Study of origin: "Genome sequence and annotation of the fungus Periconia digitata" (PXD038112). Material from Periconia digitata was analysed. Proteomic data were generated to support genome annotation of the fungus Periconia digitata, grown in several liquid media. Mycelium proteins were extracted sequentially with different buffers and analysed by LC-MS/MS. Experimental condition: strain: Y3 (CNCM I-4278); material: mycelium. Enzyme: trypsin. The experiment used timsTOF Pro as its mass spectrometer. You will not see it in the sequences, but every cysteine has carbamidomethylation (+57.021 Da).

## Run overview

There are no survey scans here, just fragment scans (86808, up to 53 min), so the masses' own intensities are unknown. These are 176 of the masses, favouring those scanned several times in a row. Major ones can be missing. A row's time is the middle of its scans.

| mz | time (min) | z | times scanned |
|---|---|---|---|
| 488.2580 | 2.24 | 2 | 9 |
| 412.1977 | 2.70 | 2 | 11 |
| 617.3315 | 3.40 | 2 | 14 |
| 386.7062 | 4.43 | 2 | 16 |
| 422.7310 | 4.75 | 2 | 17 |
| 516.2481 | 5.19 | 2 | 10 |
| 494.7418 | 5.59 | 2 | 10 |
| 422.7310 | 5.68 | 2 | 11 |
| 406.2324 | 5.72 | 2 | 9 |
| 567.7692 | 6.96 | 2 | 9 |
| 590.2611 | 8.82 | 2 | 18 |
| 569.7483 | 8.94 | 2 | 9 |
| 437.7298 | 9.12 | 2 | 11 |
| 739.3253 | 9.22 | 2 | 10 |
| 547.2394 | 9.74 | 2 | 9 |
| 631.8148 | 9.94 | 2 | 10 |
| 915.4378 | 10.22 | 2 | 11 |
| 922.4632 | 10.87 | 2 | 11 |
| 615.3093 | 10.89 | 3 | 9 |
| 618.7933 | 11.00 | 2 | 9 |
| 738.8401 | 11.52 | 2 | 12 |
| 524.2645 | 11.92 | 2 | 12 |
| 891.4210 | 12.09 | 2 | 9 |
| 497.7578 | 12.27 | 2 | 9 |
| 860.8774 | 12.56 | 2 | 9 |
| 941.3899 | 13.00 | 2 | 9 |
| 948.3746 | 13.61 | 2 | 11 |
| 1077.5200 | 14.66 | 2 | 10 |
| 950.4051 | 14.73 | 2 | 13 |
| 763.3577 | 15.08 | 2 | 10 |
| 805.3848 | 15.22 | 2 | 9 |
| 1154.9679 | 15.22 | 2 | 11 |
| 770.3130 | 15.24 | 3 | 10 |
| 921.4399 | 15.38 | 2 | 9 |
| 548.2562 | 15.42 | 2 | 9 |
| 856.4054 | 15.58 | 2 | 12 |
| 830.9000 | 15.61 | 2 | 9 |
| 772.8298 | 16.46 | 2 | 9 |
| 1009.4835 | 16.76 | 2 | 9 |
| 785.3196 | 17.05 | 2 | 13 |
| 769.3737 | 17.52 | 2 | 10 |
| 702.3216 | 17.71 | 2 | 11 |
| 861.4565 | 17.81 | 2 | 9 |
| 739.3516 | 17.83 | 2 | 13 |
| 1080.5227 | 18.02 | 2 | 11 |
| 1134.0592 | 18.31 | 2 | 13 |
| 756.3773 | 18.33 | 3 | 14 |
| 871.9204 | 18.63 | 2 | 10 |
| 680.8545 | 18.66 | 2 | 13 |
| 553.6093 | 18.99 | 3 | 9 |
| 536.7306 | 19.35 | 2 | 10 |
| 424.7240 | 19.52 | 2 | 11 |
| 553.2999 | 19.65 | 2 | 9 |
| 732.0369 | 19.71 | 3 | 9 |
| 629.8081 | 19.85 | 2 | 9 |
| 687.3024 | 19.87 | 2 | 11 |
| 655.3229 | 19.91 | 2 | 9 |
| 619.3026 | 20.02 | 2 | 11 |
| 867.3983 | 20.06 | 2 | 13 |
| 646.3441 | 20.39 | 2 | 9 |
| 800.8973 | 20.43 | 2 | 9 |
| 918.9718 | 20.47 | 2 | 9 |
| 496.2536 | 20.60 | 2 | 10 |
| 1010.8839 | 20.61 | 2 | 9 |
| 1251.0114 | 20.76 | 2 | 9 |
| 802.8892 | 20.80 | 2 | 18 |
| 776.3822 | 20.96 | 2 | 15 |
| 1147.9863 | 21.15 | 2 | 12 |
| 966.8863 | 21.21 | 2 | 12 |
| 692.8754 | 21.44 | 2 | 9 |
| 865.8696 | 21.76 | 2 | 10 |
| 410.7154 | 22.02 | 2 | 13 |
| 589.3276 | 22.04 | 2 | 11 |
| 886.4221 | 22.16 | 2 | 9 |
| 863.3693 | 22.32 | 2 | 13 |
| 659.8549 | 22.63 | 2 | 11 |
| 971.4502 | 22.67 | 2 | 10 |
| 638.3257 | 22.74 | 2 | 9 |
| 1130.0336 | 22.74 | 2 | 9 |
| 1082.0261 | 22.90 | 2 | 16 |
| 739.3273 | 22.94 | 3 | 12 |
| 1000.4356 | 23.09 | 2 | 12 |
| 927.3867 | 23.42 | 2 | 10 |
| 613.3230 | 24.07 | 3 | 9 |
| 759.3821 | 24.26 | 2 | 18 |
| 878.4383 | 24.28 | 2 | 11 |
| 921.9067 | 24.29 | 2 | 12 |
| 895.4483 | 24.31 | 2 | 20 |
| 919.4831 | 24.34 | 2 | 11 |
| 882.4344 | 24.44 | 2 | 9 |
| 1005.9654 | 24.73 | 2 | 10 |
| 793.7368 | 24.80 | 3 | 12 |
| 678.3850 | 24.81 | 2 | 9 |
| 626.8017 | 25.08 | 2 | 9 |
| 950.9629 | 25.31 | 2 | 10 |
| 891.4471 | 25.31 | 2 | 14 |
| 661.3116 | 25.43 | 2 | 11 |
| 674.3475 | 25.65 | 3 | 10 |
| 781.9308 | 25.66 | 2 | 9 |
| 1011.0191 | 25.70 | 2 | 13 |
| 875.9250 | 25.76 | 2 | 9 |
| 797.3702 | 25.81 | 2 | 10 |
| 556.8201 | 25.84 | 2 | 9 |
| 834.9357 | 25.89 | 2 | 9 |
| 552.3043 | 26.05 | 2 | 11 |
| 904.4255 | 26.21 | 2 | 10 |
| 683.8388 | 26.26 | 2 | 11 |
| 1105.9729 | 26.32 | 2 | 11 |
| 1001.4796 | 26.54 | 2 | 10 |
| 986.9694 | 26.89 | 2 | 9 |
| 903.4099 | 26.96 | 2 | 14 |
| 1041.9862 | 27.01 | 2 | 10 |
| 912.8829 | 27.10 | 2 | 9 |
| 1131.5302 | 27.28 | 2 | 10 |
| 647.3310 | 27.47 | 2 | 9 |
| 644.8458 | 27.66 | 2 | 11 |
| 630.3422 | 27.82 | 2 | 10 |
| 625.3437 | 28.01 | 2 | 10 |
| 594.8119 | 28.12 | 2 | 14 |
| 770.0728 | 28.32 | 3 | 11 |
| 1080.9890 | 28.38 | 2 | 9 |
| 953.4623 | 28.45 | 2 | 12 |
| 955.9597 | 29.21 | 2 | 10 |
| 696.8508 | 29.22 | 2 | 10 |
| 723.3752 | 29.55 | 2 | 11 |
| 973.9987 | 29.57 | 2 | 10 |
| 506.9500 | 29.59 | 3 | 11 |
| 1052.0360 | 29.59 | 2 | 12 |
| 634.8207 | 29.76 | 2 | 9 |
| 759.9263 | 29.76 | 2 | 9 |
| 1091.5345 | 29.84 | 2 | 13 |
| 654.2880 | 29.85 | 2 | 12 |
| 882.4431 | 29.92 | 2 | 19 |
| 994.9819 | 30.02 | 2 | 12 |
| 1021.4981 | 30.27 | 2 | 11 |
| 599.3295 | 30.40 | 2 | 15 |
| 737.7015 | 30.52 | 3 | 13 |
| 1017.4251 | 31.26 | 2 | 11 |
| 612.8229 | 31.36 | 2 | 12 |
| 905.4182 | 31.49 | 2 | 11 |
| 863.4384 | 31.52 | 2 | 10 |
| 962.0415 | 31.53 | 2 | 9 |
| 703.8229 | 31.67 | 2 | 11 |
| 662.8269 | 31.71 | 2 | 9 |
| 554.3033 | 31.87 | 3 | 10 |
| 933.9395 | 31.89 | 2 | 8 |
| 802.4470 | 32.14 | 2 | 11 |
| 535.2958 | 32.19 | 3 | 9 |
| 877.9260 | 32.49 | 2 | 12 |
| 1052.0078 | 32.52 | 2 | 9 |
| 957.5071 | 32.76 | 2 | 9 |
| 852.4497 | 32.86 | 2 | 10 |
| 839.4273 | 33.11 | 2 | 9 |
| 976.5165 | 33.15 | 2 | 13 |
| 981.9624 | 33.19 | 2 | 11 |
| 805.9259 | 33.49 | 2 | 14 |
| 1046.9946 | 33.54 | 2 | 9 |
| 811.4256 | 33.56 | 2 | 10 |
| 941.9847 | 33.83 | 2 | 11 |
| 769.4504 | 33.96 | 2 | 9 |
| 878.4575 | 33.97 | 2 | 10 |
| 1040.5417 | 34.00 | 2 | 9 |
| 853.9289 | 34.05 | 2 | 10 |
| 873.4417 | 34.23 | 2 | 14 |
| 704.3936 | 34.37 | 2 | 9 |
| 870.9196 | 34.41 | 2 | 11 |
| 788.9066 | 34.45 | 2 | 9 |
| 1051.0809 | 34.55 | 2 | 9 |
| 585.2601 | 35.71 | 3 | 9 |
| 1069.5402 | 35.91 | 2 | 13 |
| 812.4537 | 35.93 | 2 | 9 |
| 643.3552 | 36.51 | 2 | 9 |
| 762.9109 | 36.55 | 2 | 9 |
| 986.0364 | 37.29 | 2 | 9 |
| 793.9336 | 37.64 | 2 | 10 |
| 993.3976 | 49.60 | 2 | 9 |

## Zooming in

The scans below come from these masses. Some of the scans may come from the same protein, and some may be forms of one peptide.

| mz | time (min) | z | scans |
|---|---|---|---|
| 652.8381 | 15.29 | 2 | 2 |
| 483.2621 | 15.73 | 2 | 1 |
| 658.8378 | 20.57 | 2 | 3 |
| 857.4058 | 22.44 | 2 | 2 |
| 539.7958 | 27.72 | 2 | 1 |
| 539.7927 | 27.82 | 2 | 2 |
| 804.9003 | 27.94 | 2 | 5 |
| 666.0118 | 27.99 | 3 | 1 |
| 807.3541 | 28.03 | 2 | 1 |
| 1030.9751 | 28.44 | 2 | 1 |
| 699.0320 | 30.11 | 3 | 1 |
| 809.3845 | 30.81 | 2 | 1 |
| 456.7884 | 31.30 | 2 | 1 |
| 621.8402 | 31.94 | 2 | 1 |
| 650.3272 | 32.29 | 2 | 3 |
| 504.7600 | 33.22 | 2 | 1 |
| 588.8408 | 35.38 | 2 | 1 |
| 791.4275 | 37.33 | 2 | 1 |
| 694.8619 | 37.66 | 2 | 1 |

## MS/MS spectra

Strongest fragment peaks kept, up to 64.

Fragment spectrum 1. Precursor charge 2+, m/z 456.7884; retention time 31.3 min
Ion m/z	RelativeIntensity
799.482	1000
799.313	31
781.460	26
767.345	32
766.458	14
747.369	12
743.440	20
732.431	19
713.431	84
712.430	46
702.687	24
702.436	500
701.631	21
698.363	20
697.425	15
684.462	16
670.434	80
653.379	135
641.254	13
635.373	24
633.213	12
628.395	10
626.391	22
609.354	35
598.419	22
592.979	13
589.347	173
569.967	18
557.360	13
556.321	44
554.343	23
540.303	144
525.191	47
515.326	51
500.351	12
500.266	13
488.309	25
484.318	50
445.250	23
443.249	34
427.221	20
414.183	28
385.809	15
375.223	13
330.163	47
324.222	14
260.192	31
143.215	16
Proposed sequence: IPLTLDLK (0.99)
From: Importin N-terminal domain-containing protein (PDIGIT_LOCUS11834, A0A9W4UM42)
Ions assigned: y2+ at 260.192, y3+ at 375.223, y4+ at 488.309, y5+ at 589.347, y6+ at 702.436, y7+ at 799.482, b3+ at 324.222, b6+ at 653.379, b7+ at 766.458, y7-H2O+ at 781.460, b6-H2O+ at 635.373, internal-TLD at 330.163

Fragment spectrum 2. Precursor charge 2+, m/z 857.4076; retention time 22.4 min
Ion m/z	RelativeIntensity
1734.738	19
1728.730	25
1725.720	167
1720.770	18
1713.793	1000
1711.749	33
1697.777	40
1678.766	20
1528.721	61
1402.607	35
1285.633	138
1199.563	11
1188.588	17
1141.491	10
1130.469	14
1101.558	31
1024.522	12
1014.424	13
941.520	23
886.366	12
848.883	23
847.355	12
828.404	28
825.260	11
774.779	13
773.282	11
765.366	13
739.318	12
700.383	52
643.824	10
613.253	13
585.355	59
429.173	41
Proposed sequence: ANQDPSCLQDPEVIK (0.99)
From: Importin N-terminal domain-containing protein (PDIGIT_LOCUS11834, A0A9W4UM42)
Ions assigned: y5+ at 585.355, y6+ at 700.383, y8+ at 941.520, y9+ at 1101.558, y10+ at 1188.588, y11+ at 1285.633, y13+ at 1528.721, b4+ at 429.173, b6+ at 613.253, b7+ at 773.282, b8+ at 886.366, b9+ at 1014.424, precursor-NH3++ at 848.883, precursor+ at 1713.793

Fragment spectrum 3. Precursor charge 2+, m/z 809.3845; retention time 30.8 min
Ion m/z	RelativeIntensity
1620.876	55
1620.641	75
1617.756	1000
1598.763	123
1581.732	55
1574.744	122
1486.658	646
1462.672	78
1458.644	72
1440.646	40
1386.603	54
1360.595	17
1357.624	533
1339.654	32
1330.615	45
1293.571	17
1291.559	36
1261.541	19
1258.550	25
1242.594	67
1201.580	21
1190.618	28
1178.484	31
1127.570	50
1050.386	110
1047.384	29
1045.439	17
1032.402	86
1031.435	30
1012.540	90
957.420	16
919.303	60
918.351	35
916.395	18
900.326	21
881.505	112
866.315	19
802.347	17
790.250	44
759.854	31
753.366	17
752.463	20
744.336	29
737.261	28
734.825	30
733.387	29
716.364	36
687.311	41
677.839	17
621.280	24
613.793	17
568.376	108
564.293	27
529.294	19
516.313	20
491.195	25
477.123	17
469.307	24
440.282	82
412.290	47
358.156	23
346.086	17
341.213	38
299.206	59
Proposed sequence: VGGLLKPSEMDDDEL (0.99)
From: Importin N-terminal domain-containing protein (PDIGIT_LOCUS11834, A0A9W4UM42)
Ions assigned: y4+ at 491.195, y6+ at 737.261, y7+ at 866.315, y9+ at 1050.386, y10+ at 1178.484, y11+ at 1291.559, y14++ at 759.854, b5+ at 440.282, b6+ at 568.376, b8+ at 752.463, b9+ at 881.505, b10+ at 1012.540, b11+ at 1127.570, b11++ at 564.293, b12+ at 1242.594, b13+ at 1357.624, b14+ at 1486.658, y3-H2O+ at 358.156, b14-H2O++ at 734.825, a5+ at 412.290, precursor+ at 1617.756, internal-DDD at 346.086, internal-MDDD at 477.123

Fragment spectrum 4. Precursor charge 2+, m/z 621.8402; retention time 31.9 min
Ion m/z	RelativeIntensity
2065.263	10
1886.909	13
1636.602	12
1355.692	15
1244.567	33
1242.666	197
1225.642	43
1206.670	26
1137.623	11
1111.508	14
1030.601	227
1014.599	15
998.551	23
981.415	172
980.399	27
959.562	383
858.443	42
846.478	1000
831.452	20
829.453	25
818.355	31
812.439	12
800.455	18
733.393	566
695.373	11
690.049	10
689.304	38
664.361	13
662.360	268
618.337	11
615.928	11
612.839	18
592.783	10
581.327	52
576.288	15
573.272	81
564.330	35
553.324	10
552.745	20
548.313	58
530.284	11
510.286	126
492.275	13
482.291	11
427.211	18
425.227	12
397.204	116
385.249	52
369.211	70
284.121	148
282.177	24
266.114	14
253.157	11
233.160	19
Proposed sequence: DPAILANYPLR (0.99)
From: Importin N-terminal domain-containing protein (PDIGIT_LOCUS11834, A0A9W4UM42)
Ions assigned: y3+ at 385.249, y4+ at 548.313, y5+ at 662.360, y6+ at 733.393, y7+ at 846.478, y8+ at 959.562, y9+ at 1030.601, y10++ at 564.330, b3+ at 284.121, b4+ at 397.204, b5+ at 510.286, b6+ at 581.327, b7+ at 695.373, b8+ at 858.443, y7-NH3+ at 829.453, b3-H2O+ at 266.114, b5-H2O+ at 492.275, a4+ at 369.211, a5+ at 482.291, precursor-H2O++ at 612.839, internal-PAI at 282.177

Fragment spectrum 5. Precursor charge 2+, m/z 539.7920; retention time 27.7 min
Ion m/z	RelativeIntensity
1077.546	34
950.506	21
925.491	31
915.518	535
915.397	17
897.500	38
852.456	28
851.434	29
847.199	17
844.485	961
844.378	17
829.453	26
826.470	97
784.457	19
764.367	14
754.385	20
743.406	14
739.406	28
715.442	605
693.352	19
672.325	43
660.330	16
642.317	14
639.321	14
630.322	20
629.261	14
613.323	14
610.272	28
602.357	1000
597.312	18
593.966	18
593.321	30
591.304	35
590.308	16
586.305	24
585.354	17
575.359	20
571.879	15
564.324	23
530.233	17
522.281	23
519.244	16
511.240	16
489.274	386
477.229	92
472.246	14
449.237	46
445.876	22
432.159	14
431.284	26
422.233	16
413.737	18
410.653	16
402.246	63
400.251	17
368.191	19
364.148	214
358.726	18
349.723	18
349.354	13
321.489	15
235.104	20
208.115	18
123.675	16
Proposed sequence: YAEILSNLR (0.99)
From: Importin N-terminal domain-containing protein (PDIGIT_LOCUS11834, A0A9W4UM42)
Ions assigned: y3+ at 402.246, y4+ at 489.274, y5+ at 602.357, y6+ at 715.442, y7+ at 844.485, y8+ at 915.518, b2+ at 235.104, b3+ at 364.148, b4+ at 477.229, b5+ at 590.308, y4-NH3+ at 472.246, y7-H2O+ at 826.470, y7-H2O++ at 413.737, y8-H2O+ at 897.500, a4+ at 449.237

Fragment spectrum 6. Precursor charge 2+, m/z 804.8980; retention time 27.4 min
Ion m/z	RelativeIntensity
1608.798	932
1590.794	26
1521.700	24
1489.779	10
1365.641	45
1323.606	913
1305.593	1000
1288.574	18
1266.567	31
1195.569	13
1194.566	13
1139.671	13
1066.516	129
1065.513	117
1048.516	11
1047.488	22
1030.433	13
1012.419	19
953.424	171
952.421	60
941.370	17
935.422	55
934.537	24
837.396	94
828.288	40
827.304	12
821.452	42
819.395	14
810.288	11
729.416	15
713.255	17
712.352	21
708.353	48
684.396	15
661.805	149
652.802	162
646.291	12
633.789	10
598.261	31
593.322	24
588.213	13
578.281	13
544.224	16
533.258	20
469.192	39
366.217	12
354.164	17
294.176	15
Proposed sequence: ADDLEMIHNNIVPK (0.90)
From: Importin N-terminal domain-containing protein (PDIGIT_LOCUS11834, A0A9W4UM42)
Ions assigned: y6+ at 684.396, y7+ at 821.452, y8+ at 934.537, b5+ at 544.224, b11+ at 1266.567, b11++ at 633.789, b12+ at 1365.641, precursor+ at 1608.798

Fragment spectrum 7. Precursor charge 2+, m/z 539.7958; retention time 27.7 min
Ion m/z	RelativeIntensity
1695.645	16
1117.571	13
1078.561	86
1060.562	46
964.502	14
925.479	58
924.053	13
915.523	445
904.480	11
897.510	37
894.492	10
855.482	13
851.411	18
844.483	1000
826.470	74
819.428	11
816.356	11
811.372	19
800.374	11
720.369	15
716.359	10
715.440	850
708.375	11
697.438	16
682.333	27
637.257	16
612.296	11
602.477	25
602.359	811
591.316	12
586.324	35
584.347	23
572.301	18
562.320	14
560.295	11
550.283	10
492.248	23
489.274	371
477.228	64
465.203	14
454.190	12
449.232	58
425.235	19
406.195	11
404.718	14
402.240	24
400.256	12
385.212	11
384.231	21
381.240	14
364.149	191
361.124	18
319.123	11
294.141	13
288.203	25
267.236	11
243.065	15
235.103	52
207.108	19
Same precursor as scan 5 and at about the same time. The peaks in common include that scan's b3+, b4+, y3+, y4+, y5+, y6+, y7+ and y8+.
Proposed sequence: YAEILSNLR (0.99)
From: Importin N-terminal domain-containing protein (PDIGIT_LOCUS11834, A0A9W4UM42)
Ions assigned: y2+ at 288.203, y3+ at 402.240, y4+ at 489.274, y5+ at 602.359, y6+ at 715.440, y7+ at 844.483, y8+ at 915.523, b2+ at 235.103, b3+ at 364.149, b4+ at 477.228, b8+ at 904.480, y3-H2O+ at 384.231, y3-NH3+ at 385.212, y5-H2O+ at 584.347, y6-H2O+ at 697.438, y7-H2O+ at 826.470, y8-H2O+ at 897.510, b5-H2O+ at 572.301, a2+ at 207.108

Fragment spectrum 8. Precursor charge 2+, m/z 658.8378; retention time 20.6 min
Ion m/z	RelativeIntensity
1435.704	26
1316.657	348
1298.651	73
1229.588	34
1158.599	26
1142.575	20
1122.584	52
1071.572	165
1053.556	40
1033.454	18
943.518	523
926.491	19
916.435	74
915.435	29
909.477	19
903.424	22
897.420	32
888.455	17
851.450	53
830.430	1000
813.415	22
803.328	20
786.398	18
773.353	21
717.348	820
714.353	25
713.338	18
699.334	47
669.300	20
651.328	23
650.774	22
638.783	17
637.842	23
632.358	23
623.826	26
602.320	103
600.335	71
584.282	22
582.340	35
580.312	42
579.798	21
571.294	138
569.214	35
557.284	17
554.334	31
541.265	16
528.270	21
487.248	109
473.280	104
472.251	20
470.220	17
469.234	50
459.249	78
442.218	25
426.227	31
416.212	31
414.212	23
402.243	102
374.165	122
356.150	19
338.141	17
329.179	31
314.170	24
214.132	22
Proposed sequence: ASSQLIDEAVQR (0.99)
From: Importin N-terminal domain-containing protein (PDIGIT_LOCUS11834, A0A9W4UM42)
Ions assigned: y3+ at 402.243, y4+ at 473.280, y5+ at 602.320, y6+ at 717.348, y7+ at 830.430, y8+ at 943.518, y9+ at 1071.572, y10+ at 1158.599, b4+ at 374.165, b5+ at 487.248, b6+ at 600.335, b9+ at 915.435, y6-H2O+ at 699.334, y8-NH3+ at 926.491, y9-H2O+ at 1053.556, y10-NH3++ at 571.294, b4-H2O+ at 356.150, b5-H2O+ at 469.234, b5-NH3+ at 470.220, b9-H2O+ at 897.420, internal-SQL at 329.179, internal-SSQL at 416.212

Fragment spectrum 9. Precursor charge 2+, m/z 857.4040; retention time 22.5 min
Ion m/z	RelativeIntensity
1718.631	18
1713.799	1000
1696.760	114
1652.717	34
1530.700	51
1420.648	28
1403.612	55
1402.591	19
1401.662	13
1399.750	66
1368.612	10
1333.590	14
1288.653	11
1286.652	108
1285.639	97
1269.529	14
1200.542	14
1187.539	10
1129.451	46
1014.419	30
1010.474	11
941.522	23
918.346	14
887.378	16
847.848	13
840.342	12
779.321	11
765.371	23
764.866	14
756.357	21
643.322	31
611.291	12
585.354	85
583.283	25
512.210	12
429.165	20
Same precursor as scan 2 and at about the same time. Recurring here: scan 2's b4+, b9+, y5+, y8+ and y11+.
Proposed sequence: ANQDPSCLQDPEVIK (0.85); else none of these (0.15)
From: Importin N-terminal domain-containing protein (PDIGIT_LOCUS11834, A0A9W4UM42)
Ions assigned: y5+ at 585.354, y8+ at 941.522, y11+ at 1285.639, y11++ at 643.322, y13++ at 764.866, b4+ at 429.165, b9+ at 1014.419, b10+ at 1129.451, y13-NH3++ at 756.357, precursor+ at 1713.799, y13++ 13C at 765.371, y11+ 13C at 1286.652

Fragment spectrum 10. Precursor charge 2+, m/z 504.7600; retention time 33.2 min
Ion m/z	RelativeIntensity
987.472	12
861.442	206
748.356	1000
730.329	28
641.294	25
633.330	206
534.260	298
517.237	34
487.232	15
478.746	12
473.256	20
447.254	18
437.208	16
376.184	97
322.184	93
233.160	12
Proposed sequence: FLDVPDFR (0.99)
From: Importin N-terminal domain-containing protein (PDIGIT_LOCUS11834, A0A9W4UM42)
Ions assigned: y2+ at 322.184, y3+ at 437.208, y4+ at 534.260, y5+ at 633.330, y6+ at 748.356, y7+ at 861.442, b3+ at 376.184, y4-NH3+ at 517.237, a2+ at 233.160

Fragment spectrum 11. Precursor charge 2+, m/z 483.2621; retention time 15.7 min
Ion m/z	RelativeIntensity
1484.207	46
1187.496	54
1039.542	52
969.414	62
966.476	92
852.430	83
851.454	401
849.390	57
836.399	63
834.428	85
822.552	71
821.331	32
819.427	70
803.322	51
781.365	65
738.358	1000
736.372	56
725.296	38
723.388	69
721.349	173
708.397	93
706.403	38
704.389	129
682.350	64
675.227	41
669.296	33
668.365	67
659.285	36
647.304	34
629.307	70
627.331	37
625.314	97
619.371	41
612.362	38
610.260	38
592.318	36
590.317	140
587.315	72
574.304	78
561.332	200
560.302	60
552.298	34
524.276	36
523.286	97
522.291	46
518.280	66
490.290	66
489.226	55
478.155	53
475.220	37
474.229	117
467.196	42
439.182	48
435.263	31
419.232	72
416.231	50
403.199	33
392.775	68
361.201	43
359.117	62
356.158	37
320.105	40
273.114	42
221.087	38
Proposed sequence: LINTYVDK (0.85); else none of these (0.15)
From: Importin N-terminal domain-containing protein (PDIGIT_LOCUS11834, A0A9W4UM42)
Ions assigned: y3+ at 361.201, y4+ at 524.276, y5+ at 625.314, y7+ at 852.430, b6+ at 704.389, b7+ at 819.427, y6-H2O+ at 721.349, y7-H2O+ at 834.428, b5-H2O+ at 587.315

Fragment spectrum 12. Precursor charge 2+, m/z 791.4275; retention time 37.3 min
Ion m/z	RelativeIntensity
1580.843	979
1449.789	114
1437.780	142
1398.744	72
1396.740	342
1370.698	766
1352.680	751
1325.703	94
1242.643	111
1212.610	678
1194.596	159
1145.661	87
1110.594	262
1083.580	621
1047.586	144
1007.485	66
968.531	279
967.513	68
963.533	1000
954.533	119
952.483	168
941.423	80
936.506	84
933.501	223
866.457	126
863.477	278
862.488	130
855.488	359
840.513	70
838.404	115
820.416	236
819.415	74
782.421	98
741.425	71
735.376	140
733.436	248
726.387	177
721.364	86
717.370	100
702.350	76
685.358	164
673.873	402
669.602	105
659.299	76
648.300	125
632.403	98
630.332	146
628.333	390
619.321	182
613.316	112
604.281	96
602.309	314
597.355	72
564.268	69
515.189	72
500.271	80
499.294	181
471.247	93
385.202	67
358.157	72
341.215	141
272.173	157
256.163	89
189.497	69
Proposed sequence: LVQMFTETLTAISK (0.90)
From: Importin N-terminal domain-containing protein (PDIGIT_LOCUS11834, A0A9W4UM42)
Ions assigned: y6+ at 632.403, y7+ at 733.436, y8+ at 862.488, y9+ at 963.533, y10+ at 1110.594, y12++ at 685.358, b3+ at 341.215, b5+ at 619.321, y12-NH3+ at 1352.680, y13-NH3++ at 726.387, b5-NH3+ at 602.309, b6-H2O+ at 702.350, precursor-H2O++ at 782.421
Likely interfering peptide: ALALEDLNLENLPR, 2+, precursor 790.93. Ions: b3+ at 256.163, y4+ at 499.294, b6+ at 613.316, y5+ at 628.333, y6+ at 741.425, y9+ at 1083.580, y10+ at 1212.610, y11+ at 1325.703, y12+ at 1396.740

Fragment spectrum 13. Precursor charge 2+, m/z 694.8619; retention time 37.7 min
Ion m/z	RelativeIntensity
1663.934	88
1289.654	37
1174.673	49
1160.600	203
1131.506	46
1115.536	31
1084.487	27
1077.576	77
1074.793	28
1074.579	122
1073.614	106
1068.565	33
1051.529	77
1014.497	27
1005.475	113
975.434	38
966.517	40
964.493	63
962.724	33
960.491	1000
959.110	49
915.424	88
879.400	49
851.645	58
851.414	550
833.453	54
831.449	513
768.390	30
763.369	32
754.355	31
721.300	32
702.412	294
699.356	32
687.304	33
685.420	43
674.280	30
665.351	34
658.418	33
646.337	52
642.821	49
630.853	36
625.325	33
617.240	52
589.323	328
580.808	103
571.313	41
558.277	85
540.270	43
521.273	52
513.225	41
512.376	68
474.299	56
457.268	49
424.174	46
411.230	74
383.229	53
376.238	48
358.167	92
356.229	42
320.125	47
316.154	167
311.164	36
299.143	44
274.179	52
Proposed sequence: (+42.01)-SVSIEELDVTVR (0.99)
From: Importin N-terminal domain-containing protein (PDIGIT_LOCUS11834, A0A9W4UM42)
Ions assigned: y4+ at 474.299, y5+ at 589.323, y6+ at 702.412, y7+ at 831.449, y8+ at 960.491, y10+ at 1160.600, y10++ at 580.808, b3+ at 316.154, b5+ at 558.277, b6+ at 687.304, b8+ at 915.424, b9+ at 1014.497, b10+ at 1115.536, y4-NH3+ at 457.268, y5-H2O+ at 571.313, b5-H2O+ at 540.270

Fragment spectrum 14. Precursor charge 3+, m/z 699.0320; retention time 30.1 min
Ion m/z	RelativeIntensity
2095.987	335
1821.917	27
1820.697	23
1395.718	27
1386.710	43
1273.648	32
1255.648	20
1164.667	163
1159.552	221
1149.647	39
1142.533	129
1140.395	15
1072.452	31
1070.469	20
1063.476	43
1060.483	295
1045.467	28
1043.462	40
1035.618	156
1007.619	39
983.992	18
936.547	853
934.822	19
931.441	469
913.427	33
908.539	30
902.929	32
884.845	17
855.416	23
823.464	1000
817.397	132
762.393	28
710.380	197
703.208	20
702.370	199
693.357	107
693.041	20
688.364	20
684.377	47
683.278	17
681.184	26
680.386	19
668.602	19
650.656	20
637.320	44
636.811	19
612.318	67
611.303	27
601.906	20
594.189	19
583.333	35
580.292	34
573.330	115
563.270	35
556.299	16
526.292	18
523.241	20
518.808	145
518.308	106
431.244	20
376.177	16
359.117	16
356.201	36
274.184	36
Proposed sequence: VRPEEVLIVENDEGEIVR (0.99)
From: Importin N-terminal domain-containing protein (PDIGIT_LOCUS11834, A0A9W4UM42)
Ions assigned: y2+ at 274.184, y5+ at 573.330, y6+ at 702.370, y7+ at 817.397, y8+ at 931.441, y9+ at 1060.483, y10+ at 1159.552, y10++ at 580.292, y11++ at 636.811, y12++ at 693.357, b5+ at 611.303, b6+ at 710.380, b7+ at 823.464, b8+ at 936.547, b9+ at 1035.618, b9++ at 518.308, b10+ at 1164.667, b16+ at 1821.917, y5-NH3+ at 556.299, y6-H2O+ at 684.377, y8-H2O+ at 913.427, y9-NH3+ at 1043.462, y10-NH3+ at 1142.533, b12-H2O++ at 688.364, b16-NH3++ at 902.929, a9+ at 1007.619, precursor-H2O+++ at 693.041, internal-END at 359.117

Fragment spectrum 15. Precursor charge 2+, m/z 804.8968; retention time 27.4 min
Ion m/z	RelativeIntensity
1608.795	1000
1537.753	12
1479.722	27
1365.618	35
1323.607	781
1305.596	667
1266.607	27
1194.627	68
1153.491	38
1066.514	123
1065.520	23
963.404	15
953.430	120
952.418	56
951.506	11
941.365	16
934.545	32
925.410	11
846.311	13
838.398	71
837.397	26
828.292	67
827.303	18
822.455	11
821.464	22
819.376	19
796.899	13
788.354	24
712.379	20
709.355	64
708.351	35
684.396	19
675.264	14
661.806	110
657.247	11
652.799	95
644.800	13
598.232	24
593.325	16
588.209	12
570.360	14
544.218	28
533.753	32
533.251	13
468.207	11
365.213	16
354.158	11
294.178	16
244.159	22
Same precursor as scan 6 and at about the same time. Recurring here: that scan's b5+, y6+, y7+ and y8+.
Proposed sequence: ADDLEMIHNNIVPK (0.90)
From: Importin N-terminal domain-containing protein (PDIGIT_LOCUS11834, A0A9W4UM42)
Ions assigned: y5+ at 570.360, y6+ at 684.396, y7+ at 821.464, y8+ at 934.545, y10+ at 1194.627, y13+ at 1537.753, b5+ at 544.218, b6+ at 675.264, b7+ at 788.354, b8+ at 925.410, b10+ at 1153.491, b6-H2O+ at 657.247, precursor+ at 1608.795

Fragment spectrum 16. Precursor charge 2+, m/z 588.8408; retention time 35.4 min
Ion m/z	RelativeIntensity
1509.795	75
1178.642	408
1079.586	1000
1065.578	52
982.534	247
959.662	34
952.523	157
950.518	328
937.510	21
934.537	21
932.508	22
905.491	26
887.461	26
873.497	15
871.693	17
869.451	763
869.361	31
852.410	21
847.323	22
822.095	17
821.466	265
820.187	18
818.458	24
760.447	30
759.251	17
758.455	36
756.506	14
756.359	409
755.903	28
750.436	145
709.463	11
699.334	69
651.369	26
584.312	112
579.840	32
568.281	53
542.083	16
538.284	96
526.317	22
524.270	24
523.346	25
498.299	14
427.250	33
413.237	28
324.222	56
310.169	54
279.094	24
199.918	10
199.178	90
Proposed sequence: LLEAVLLDYK (0.99)
From: Importin N-terminal domain-containing protein (PDIGIT_LOCUS11834, A0A9W4UM42)
Ions assigned: y2+ at 310.169, y4+ at 538.284, y5+ at 651.369, y6+ at 750.436, y7+ at 821.466, y8+ at 950.518, b4+ at 427.250, b5+ at 526.317, y8-H2O+ at 932.508, a2+ at 199.178, precursor-H2O++ at 579.840, internal-LEAV at 413.237
Likely interfering peptide: VPILGDYFVR, 2+, precursor 589.83. Ions: y4+ at 584.312, y6+ at 756.359, y7+ at 869.451, y8+ at 982.534, y9+ at 1079.586

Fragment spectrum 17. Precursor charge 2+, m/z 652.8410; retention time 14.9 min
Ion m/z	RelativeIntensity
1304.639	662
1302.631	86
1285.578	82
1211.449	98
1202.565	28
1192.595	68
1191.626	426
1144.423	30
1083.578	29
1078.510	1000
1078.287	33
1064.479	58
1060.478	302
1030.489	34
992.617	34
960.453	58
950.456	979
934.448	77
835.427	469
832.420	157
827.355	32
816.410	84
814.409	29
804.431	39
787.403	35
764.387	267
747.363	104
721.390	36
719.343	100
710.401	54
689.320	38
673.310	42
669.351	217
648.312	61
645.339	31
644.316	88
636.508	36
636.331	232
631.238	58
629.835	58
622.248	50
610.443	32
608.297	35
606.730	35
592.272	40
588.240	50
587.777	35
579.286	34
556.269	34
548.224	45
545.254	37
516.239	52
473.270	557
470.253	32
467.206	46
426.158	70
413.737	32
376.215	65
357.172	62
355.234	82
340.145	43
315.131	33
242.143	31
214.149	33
Proposed sequence: ILQDAQYPQTK (0.99)
From: Importin N-terminal domain-containing protein (PDIGIT_LOCUS11834, A0A9W4UM42)
Ions assigned: y3+ at 376.215, y4+ at 473.270, y5+ at 636.331, y6+ at 764.387, y7+ at 835.427, y8+ at 950.456, y9+ at 1078.510, b3+ at 355.234, b4+ at 470.253, b6+ at 669.351, b7+ at 832.420, y6-NH3+ at 747.363, y10-NH3++ at 587.777, b7-H2O+ at 814.409, internal-LQD at 357.172

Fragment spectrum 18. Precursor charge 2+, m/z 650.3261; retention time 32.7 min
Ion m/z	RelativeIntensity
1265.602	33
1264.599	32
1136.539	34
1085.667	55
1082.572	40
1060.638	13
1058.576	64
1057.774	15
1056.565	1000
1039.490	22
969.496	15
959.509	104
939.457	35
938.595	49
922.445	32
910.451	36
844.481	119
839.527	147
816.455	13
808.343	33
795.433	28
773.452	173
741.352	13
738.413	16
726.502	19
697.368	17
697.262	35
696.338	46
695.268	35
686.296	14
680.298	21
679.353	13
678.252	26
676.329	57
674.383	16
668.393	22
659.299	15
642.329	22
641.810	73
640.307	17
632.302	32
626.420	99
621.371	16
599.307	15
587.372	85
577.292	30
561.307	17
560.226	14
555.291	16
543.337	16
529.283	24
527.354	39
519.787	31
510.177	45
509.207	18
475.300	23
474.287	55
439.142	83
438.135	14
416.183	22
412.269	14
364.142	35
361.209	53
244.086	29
Proposed sequence: ENPDAWLLVDK (0.99)
From: Importin N-terminal domain-containing protein (PDIGIT_LOCUS11834, A0A9W4UM42)
Ions assigned: y3+ at 361.209, y4+ at 474.287, y5+ at 587.372, y6+ at 773.452, y7+ at 844.481, y8+ at 959.509, y9+ at 1056.565, b8+ at 939.457, y9-H2O++ at 519.787, y10-NH3++ at 577.292, b4-NH3+ at 439.142, b5-H2O+ at 509.207, b5-NH3+ at 510.177, b6-H2O+ at 695.268, b7-H2O+ at 808.343, b8-NH3+ at 922.445, b10-NH3+ at 1136.539, precursor-NH3++ at 641.810

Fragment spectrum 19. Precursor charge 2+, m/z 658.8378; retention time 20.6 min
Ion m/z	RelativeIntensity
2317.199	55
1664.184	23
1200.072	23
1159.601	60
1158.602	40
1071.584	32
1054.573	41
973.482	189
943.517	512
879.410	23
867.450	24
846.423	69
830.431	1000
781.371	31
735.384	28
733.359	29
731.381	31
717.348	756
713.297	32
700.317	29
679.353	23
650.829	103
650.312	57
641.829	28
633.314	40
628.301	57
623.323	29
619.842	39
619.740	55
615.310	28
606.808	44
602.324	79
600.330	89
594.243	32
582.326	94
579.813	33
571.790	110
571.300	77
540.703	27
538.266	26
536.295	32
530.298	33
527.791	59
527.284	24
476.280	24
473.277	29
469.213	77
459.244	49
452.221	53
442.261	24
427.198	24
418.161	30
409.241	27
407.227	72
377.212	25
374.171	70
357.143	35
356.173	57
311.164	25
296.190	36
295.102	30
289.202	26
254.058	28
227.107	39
The same precursor as scan 8 and at about the same time. The peaks in common include scan 8's b6+, y4+, y5+, y6+, y7+, y8+, y9+ and y10+.
Proposed sequence: ASSQLIDEAVQR (0.99)
From: Importin N-terminal domain-containing protein (PDIGIT_LOCUS11834, A0A9W4UM42)
Ions assigned: y4+ at 473.277, y5+ at 602.324, y6+ at 717.348, y7+ at 830.431, y8+ at 943.517, y9+ at 1071.584, y9++ at 536.295, y10+ at 1158.602, y10++ at 579.813, y11++ at 623.323, b4+ at 374.171, b6+ at 600.330, y6-NH3+ at 700.317, y9-NH3+ at 1054.573, y9-H2O++ at 527.284, y10-NH3++ at 571.300, b4-NH3+ at 357.143, b6-H2O+ at 582.326, internal-SQLI at 442.261

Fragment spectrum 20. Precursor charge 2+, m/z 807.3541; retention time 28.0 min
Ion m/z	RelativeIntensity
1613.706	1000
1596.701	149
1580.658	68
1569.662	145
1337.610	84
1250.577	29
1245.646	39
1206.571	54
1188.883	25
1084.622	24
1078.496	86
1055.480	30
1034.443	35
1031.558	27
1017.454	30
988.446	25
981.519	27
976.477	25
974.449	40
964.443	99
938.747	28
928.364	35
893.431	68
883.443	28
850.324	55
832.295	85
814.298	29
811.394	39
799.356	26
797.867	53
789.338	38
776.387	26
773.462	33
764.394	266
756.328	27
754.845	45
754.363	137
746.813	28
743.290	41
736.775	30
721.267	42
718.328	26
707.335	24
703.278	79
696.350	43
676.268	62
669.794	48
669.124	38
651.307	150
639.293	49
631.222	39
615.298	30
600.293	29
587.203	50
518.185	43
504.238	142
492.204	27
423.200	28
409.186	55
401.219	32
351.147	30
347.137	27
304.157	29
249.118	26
Proposed sequence: EFSGDNAELFAEER (0.99)
From: Importin N-terminal domain-containing protein (PDIGIT_LOCUS11834, A0A9W4UM42)
Ions assigned: y2+ at 304.157, y4+ at 504.238, y5+ at 651.307, y6+ at 764.394, y7+ at 893.431, y9+ at 1078.496, y11+ at 1250.577, y12+ at 1337.610, b7+ at 721.267, b8+ at 850.324, b5-H2O+ at 518.185, b7-H2O+ at 703.278, b8-H2O+ at 832.295, a2+ at 249.118, precursor+ at 1613.706

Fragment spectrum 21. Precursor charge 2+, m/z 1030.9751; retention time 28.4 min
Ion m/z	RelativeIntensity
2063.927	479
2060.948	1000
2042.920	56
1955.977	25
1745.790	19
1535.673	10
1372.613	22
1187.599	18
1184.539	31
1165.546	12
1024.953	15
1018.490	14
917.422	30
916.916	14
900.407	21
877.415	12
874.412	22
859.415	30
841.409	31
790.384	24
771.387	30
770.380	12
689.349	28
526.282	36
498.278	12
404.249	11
Proposed sequence: LDSPIYTSPDMAPEGTPNR (0.90)
From: Importin N-terminal domain-containing protein (PDIGIT_LOCUS11834, A0A9W4UM42)
Ions assigned: y7+ at 770.380, y8+ at 841.409, y11+ at 1184.539, y13+ at 1372.613, y14+ at 1535.673, y16+ at 1745.790, y17++ at 916.916, b5+ at 526.282, b6+ at 689.349, b7+ at 790.384, b8+ at 877.415, b8-H2O+ at 859.415, precursor+ at 2060.948, y17++ 13C at 917.422

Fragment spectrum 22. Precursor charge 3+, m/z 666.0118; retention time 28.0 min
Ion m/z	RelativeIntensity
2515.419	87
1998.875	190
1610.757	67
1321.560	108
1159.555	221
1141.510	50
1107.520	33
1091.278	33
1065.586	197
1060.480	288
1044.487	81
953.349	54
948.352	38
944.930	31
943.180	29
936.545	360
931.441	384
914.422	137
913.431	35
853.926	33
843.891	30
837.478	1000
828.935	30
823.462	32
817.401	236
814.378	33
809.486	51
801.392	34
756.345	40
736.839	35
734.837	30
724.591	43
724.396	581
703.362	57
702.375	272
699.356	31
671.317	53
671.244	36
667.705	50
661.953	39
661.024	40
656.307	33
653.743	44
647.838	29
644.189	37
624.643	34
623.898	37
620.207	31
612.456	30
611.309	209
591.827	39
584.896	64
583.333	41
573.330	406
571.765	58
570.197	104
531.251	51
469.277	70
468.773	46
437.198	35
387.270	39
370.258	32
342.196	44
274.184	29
Compared with scan 14, this peptide measures about 99.06 Da lighter. Recurring here: scan 14's y2+, y5+, y6+, y7+, y8+, y9+ and y10+. Shifted by that mass, divided by the ion's charge: scan 14's b6+ to 611.309 (b5+ here), b7+ to 724.396 (b6+ here), b8+ to 837.478 (b7+ here), b9+ to 936.545 (b8+ here), b9++ to 468.773 (b8++ here).
Proposed sequence: RPEEVLIVENDEGEIVR (0.99)
From: Importin N-terminal domain-containing protein (PDIGIT_LOCUS11834, A0A9W4UM42)
Ions assigned: y2+ at 274.184, y3+ at 387.270, y5+ at 573.330, y6+ at 702.375, y7+ at 817.401, y8+ at 931.441, y9+ at 1060.480, y10+ at 1159.555, b5+ at 611.309, b6+ at 724.396, b7+ at 837.478, b8+ at 936.545, b8++ at 468.773, b9+ at 1065.586, b11++ at 647.838, y8-H2O+ at 913.431, y8-NH3+ at 914.422, y10-NH3++ at 571.765, a7+ at 809.486

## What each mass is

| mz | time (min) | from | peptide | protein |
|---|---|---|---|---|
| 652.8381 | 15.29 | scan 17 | ILQDAQYPQTK | Importin N-terminal domain-containing protein (A0A9W4UM42) |
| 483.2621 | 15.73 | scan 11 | LINTYVDK | Importin N-terminal domain-containing protein (A0A9W4UM42) |
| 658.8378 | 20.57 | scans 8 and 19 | ASSQLIDEAVQR | Importin N-terminal domain-containing protein (A0A9W4UM42) |
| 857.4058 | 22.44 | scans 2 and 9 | ANQDPSCLQDPEVIK | Importin N-terminal domain-containing protein (A0A9W4UM42) |
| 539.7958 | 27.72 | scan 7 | YAEILSNLR | Importin N-terminal domain-containing protein (A0A9W4UM42) |
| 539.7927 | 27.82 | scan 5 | YAEILSNLR | Importin N-terminal domain-containing protein (A0A9W4UM42) |
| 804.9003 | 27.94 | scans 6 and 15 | ADDLEMIHNNIVPK | Importin N-terminal domain-containing protein (A0A9W4UM42) |
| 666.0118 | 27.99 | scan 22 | RPEEVLIVENDEGEIVR | Importin N-terminal domain-containing protein (A0A9W4UM42) |
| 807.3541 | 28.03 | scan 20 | EFSGDNAELFAEER | Importin N-terminal domain-containing protein (A0A9W4UM42) |
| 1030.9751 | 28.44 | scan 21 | LDSPIYTSPDMAPEGTPNR | Importin N-terminal domain-containing protein (A0A9W4UM42) |
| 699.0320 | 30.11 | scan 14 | VRPEEVLIVENDEGEIVR | Importin N-terminal domain-containing protein (A0A9W4UM42) |
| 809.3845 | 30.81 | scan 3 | VGGLLKPSEMDDDEL | Importin N-terminal domain-containing protein (A0A9W4UM42) |
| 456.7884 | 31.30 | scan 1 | IPLTLDLK | Importin N-terminal domain-containing protein (A0A9W4UM42) |
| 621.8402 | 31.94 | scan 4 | DPAILANYPLR | Importin N-terminal domain-containing protein (A0A9W4UM42) |
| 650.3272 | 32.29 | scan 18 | ENPDAWLLVDK | Importin N-terminal domain-containing protein (A0A9W4UM42) |
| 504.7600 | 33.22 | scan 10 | FLDVPDFR | Importin N-terminal domain-containing protein (A0A9W4UM42) |
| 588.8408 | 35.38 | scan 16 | LLEAVLLDYK | Importin N-terminal domain-containing protein (A0A9W4UM42) |
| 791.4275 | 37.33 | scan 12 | LVQMFTETLTAISK | Importin N-terminal domain-containing protein (A0A9W4UM42) |
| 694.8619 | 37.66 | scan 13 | (+42.01)-SVSIEELDVTVR | Importin N-terminal domain-containing protein (A0A9W4UM42) |

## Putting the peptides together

- Scans 1, 2, 3, 4, 5, 6, 7, 8, 9, 10, 11, 12, 13, 14, 15, 16, 17, 18, 19, 20, 21 and 22: 18 peptides of Importin N-terminal domain-containing protein (PDIGIT_LOCUS11834, A0A9W4UM42). These scans cover residues 2-13, 35-56, 239-246, 269-282, 284-291, 394-404, 408-416, 424-441, 671-685, 722-733, 757-788, 958-976, 1029-1042 and 1060-1074 of its 1074 residues.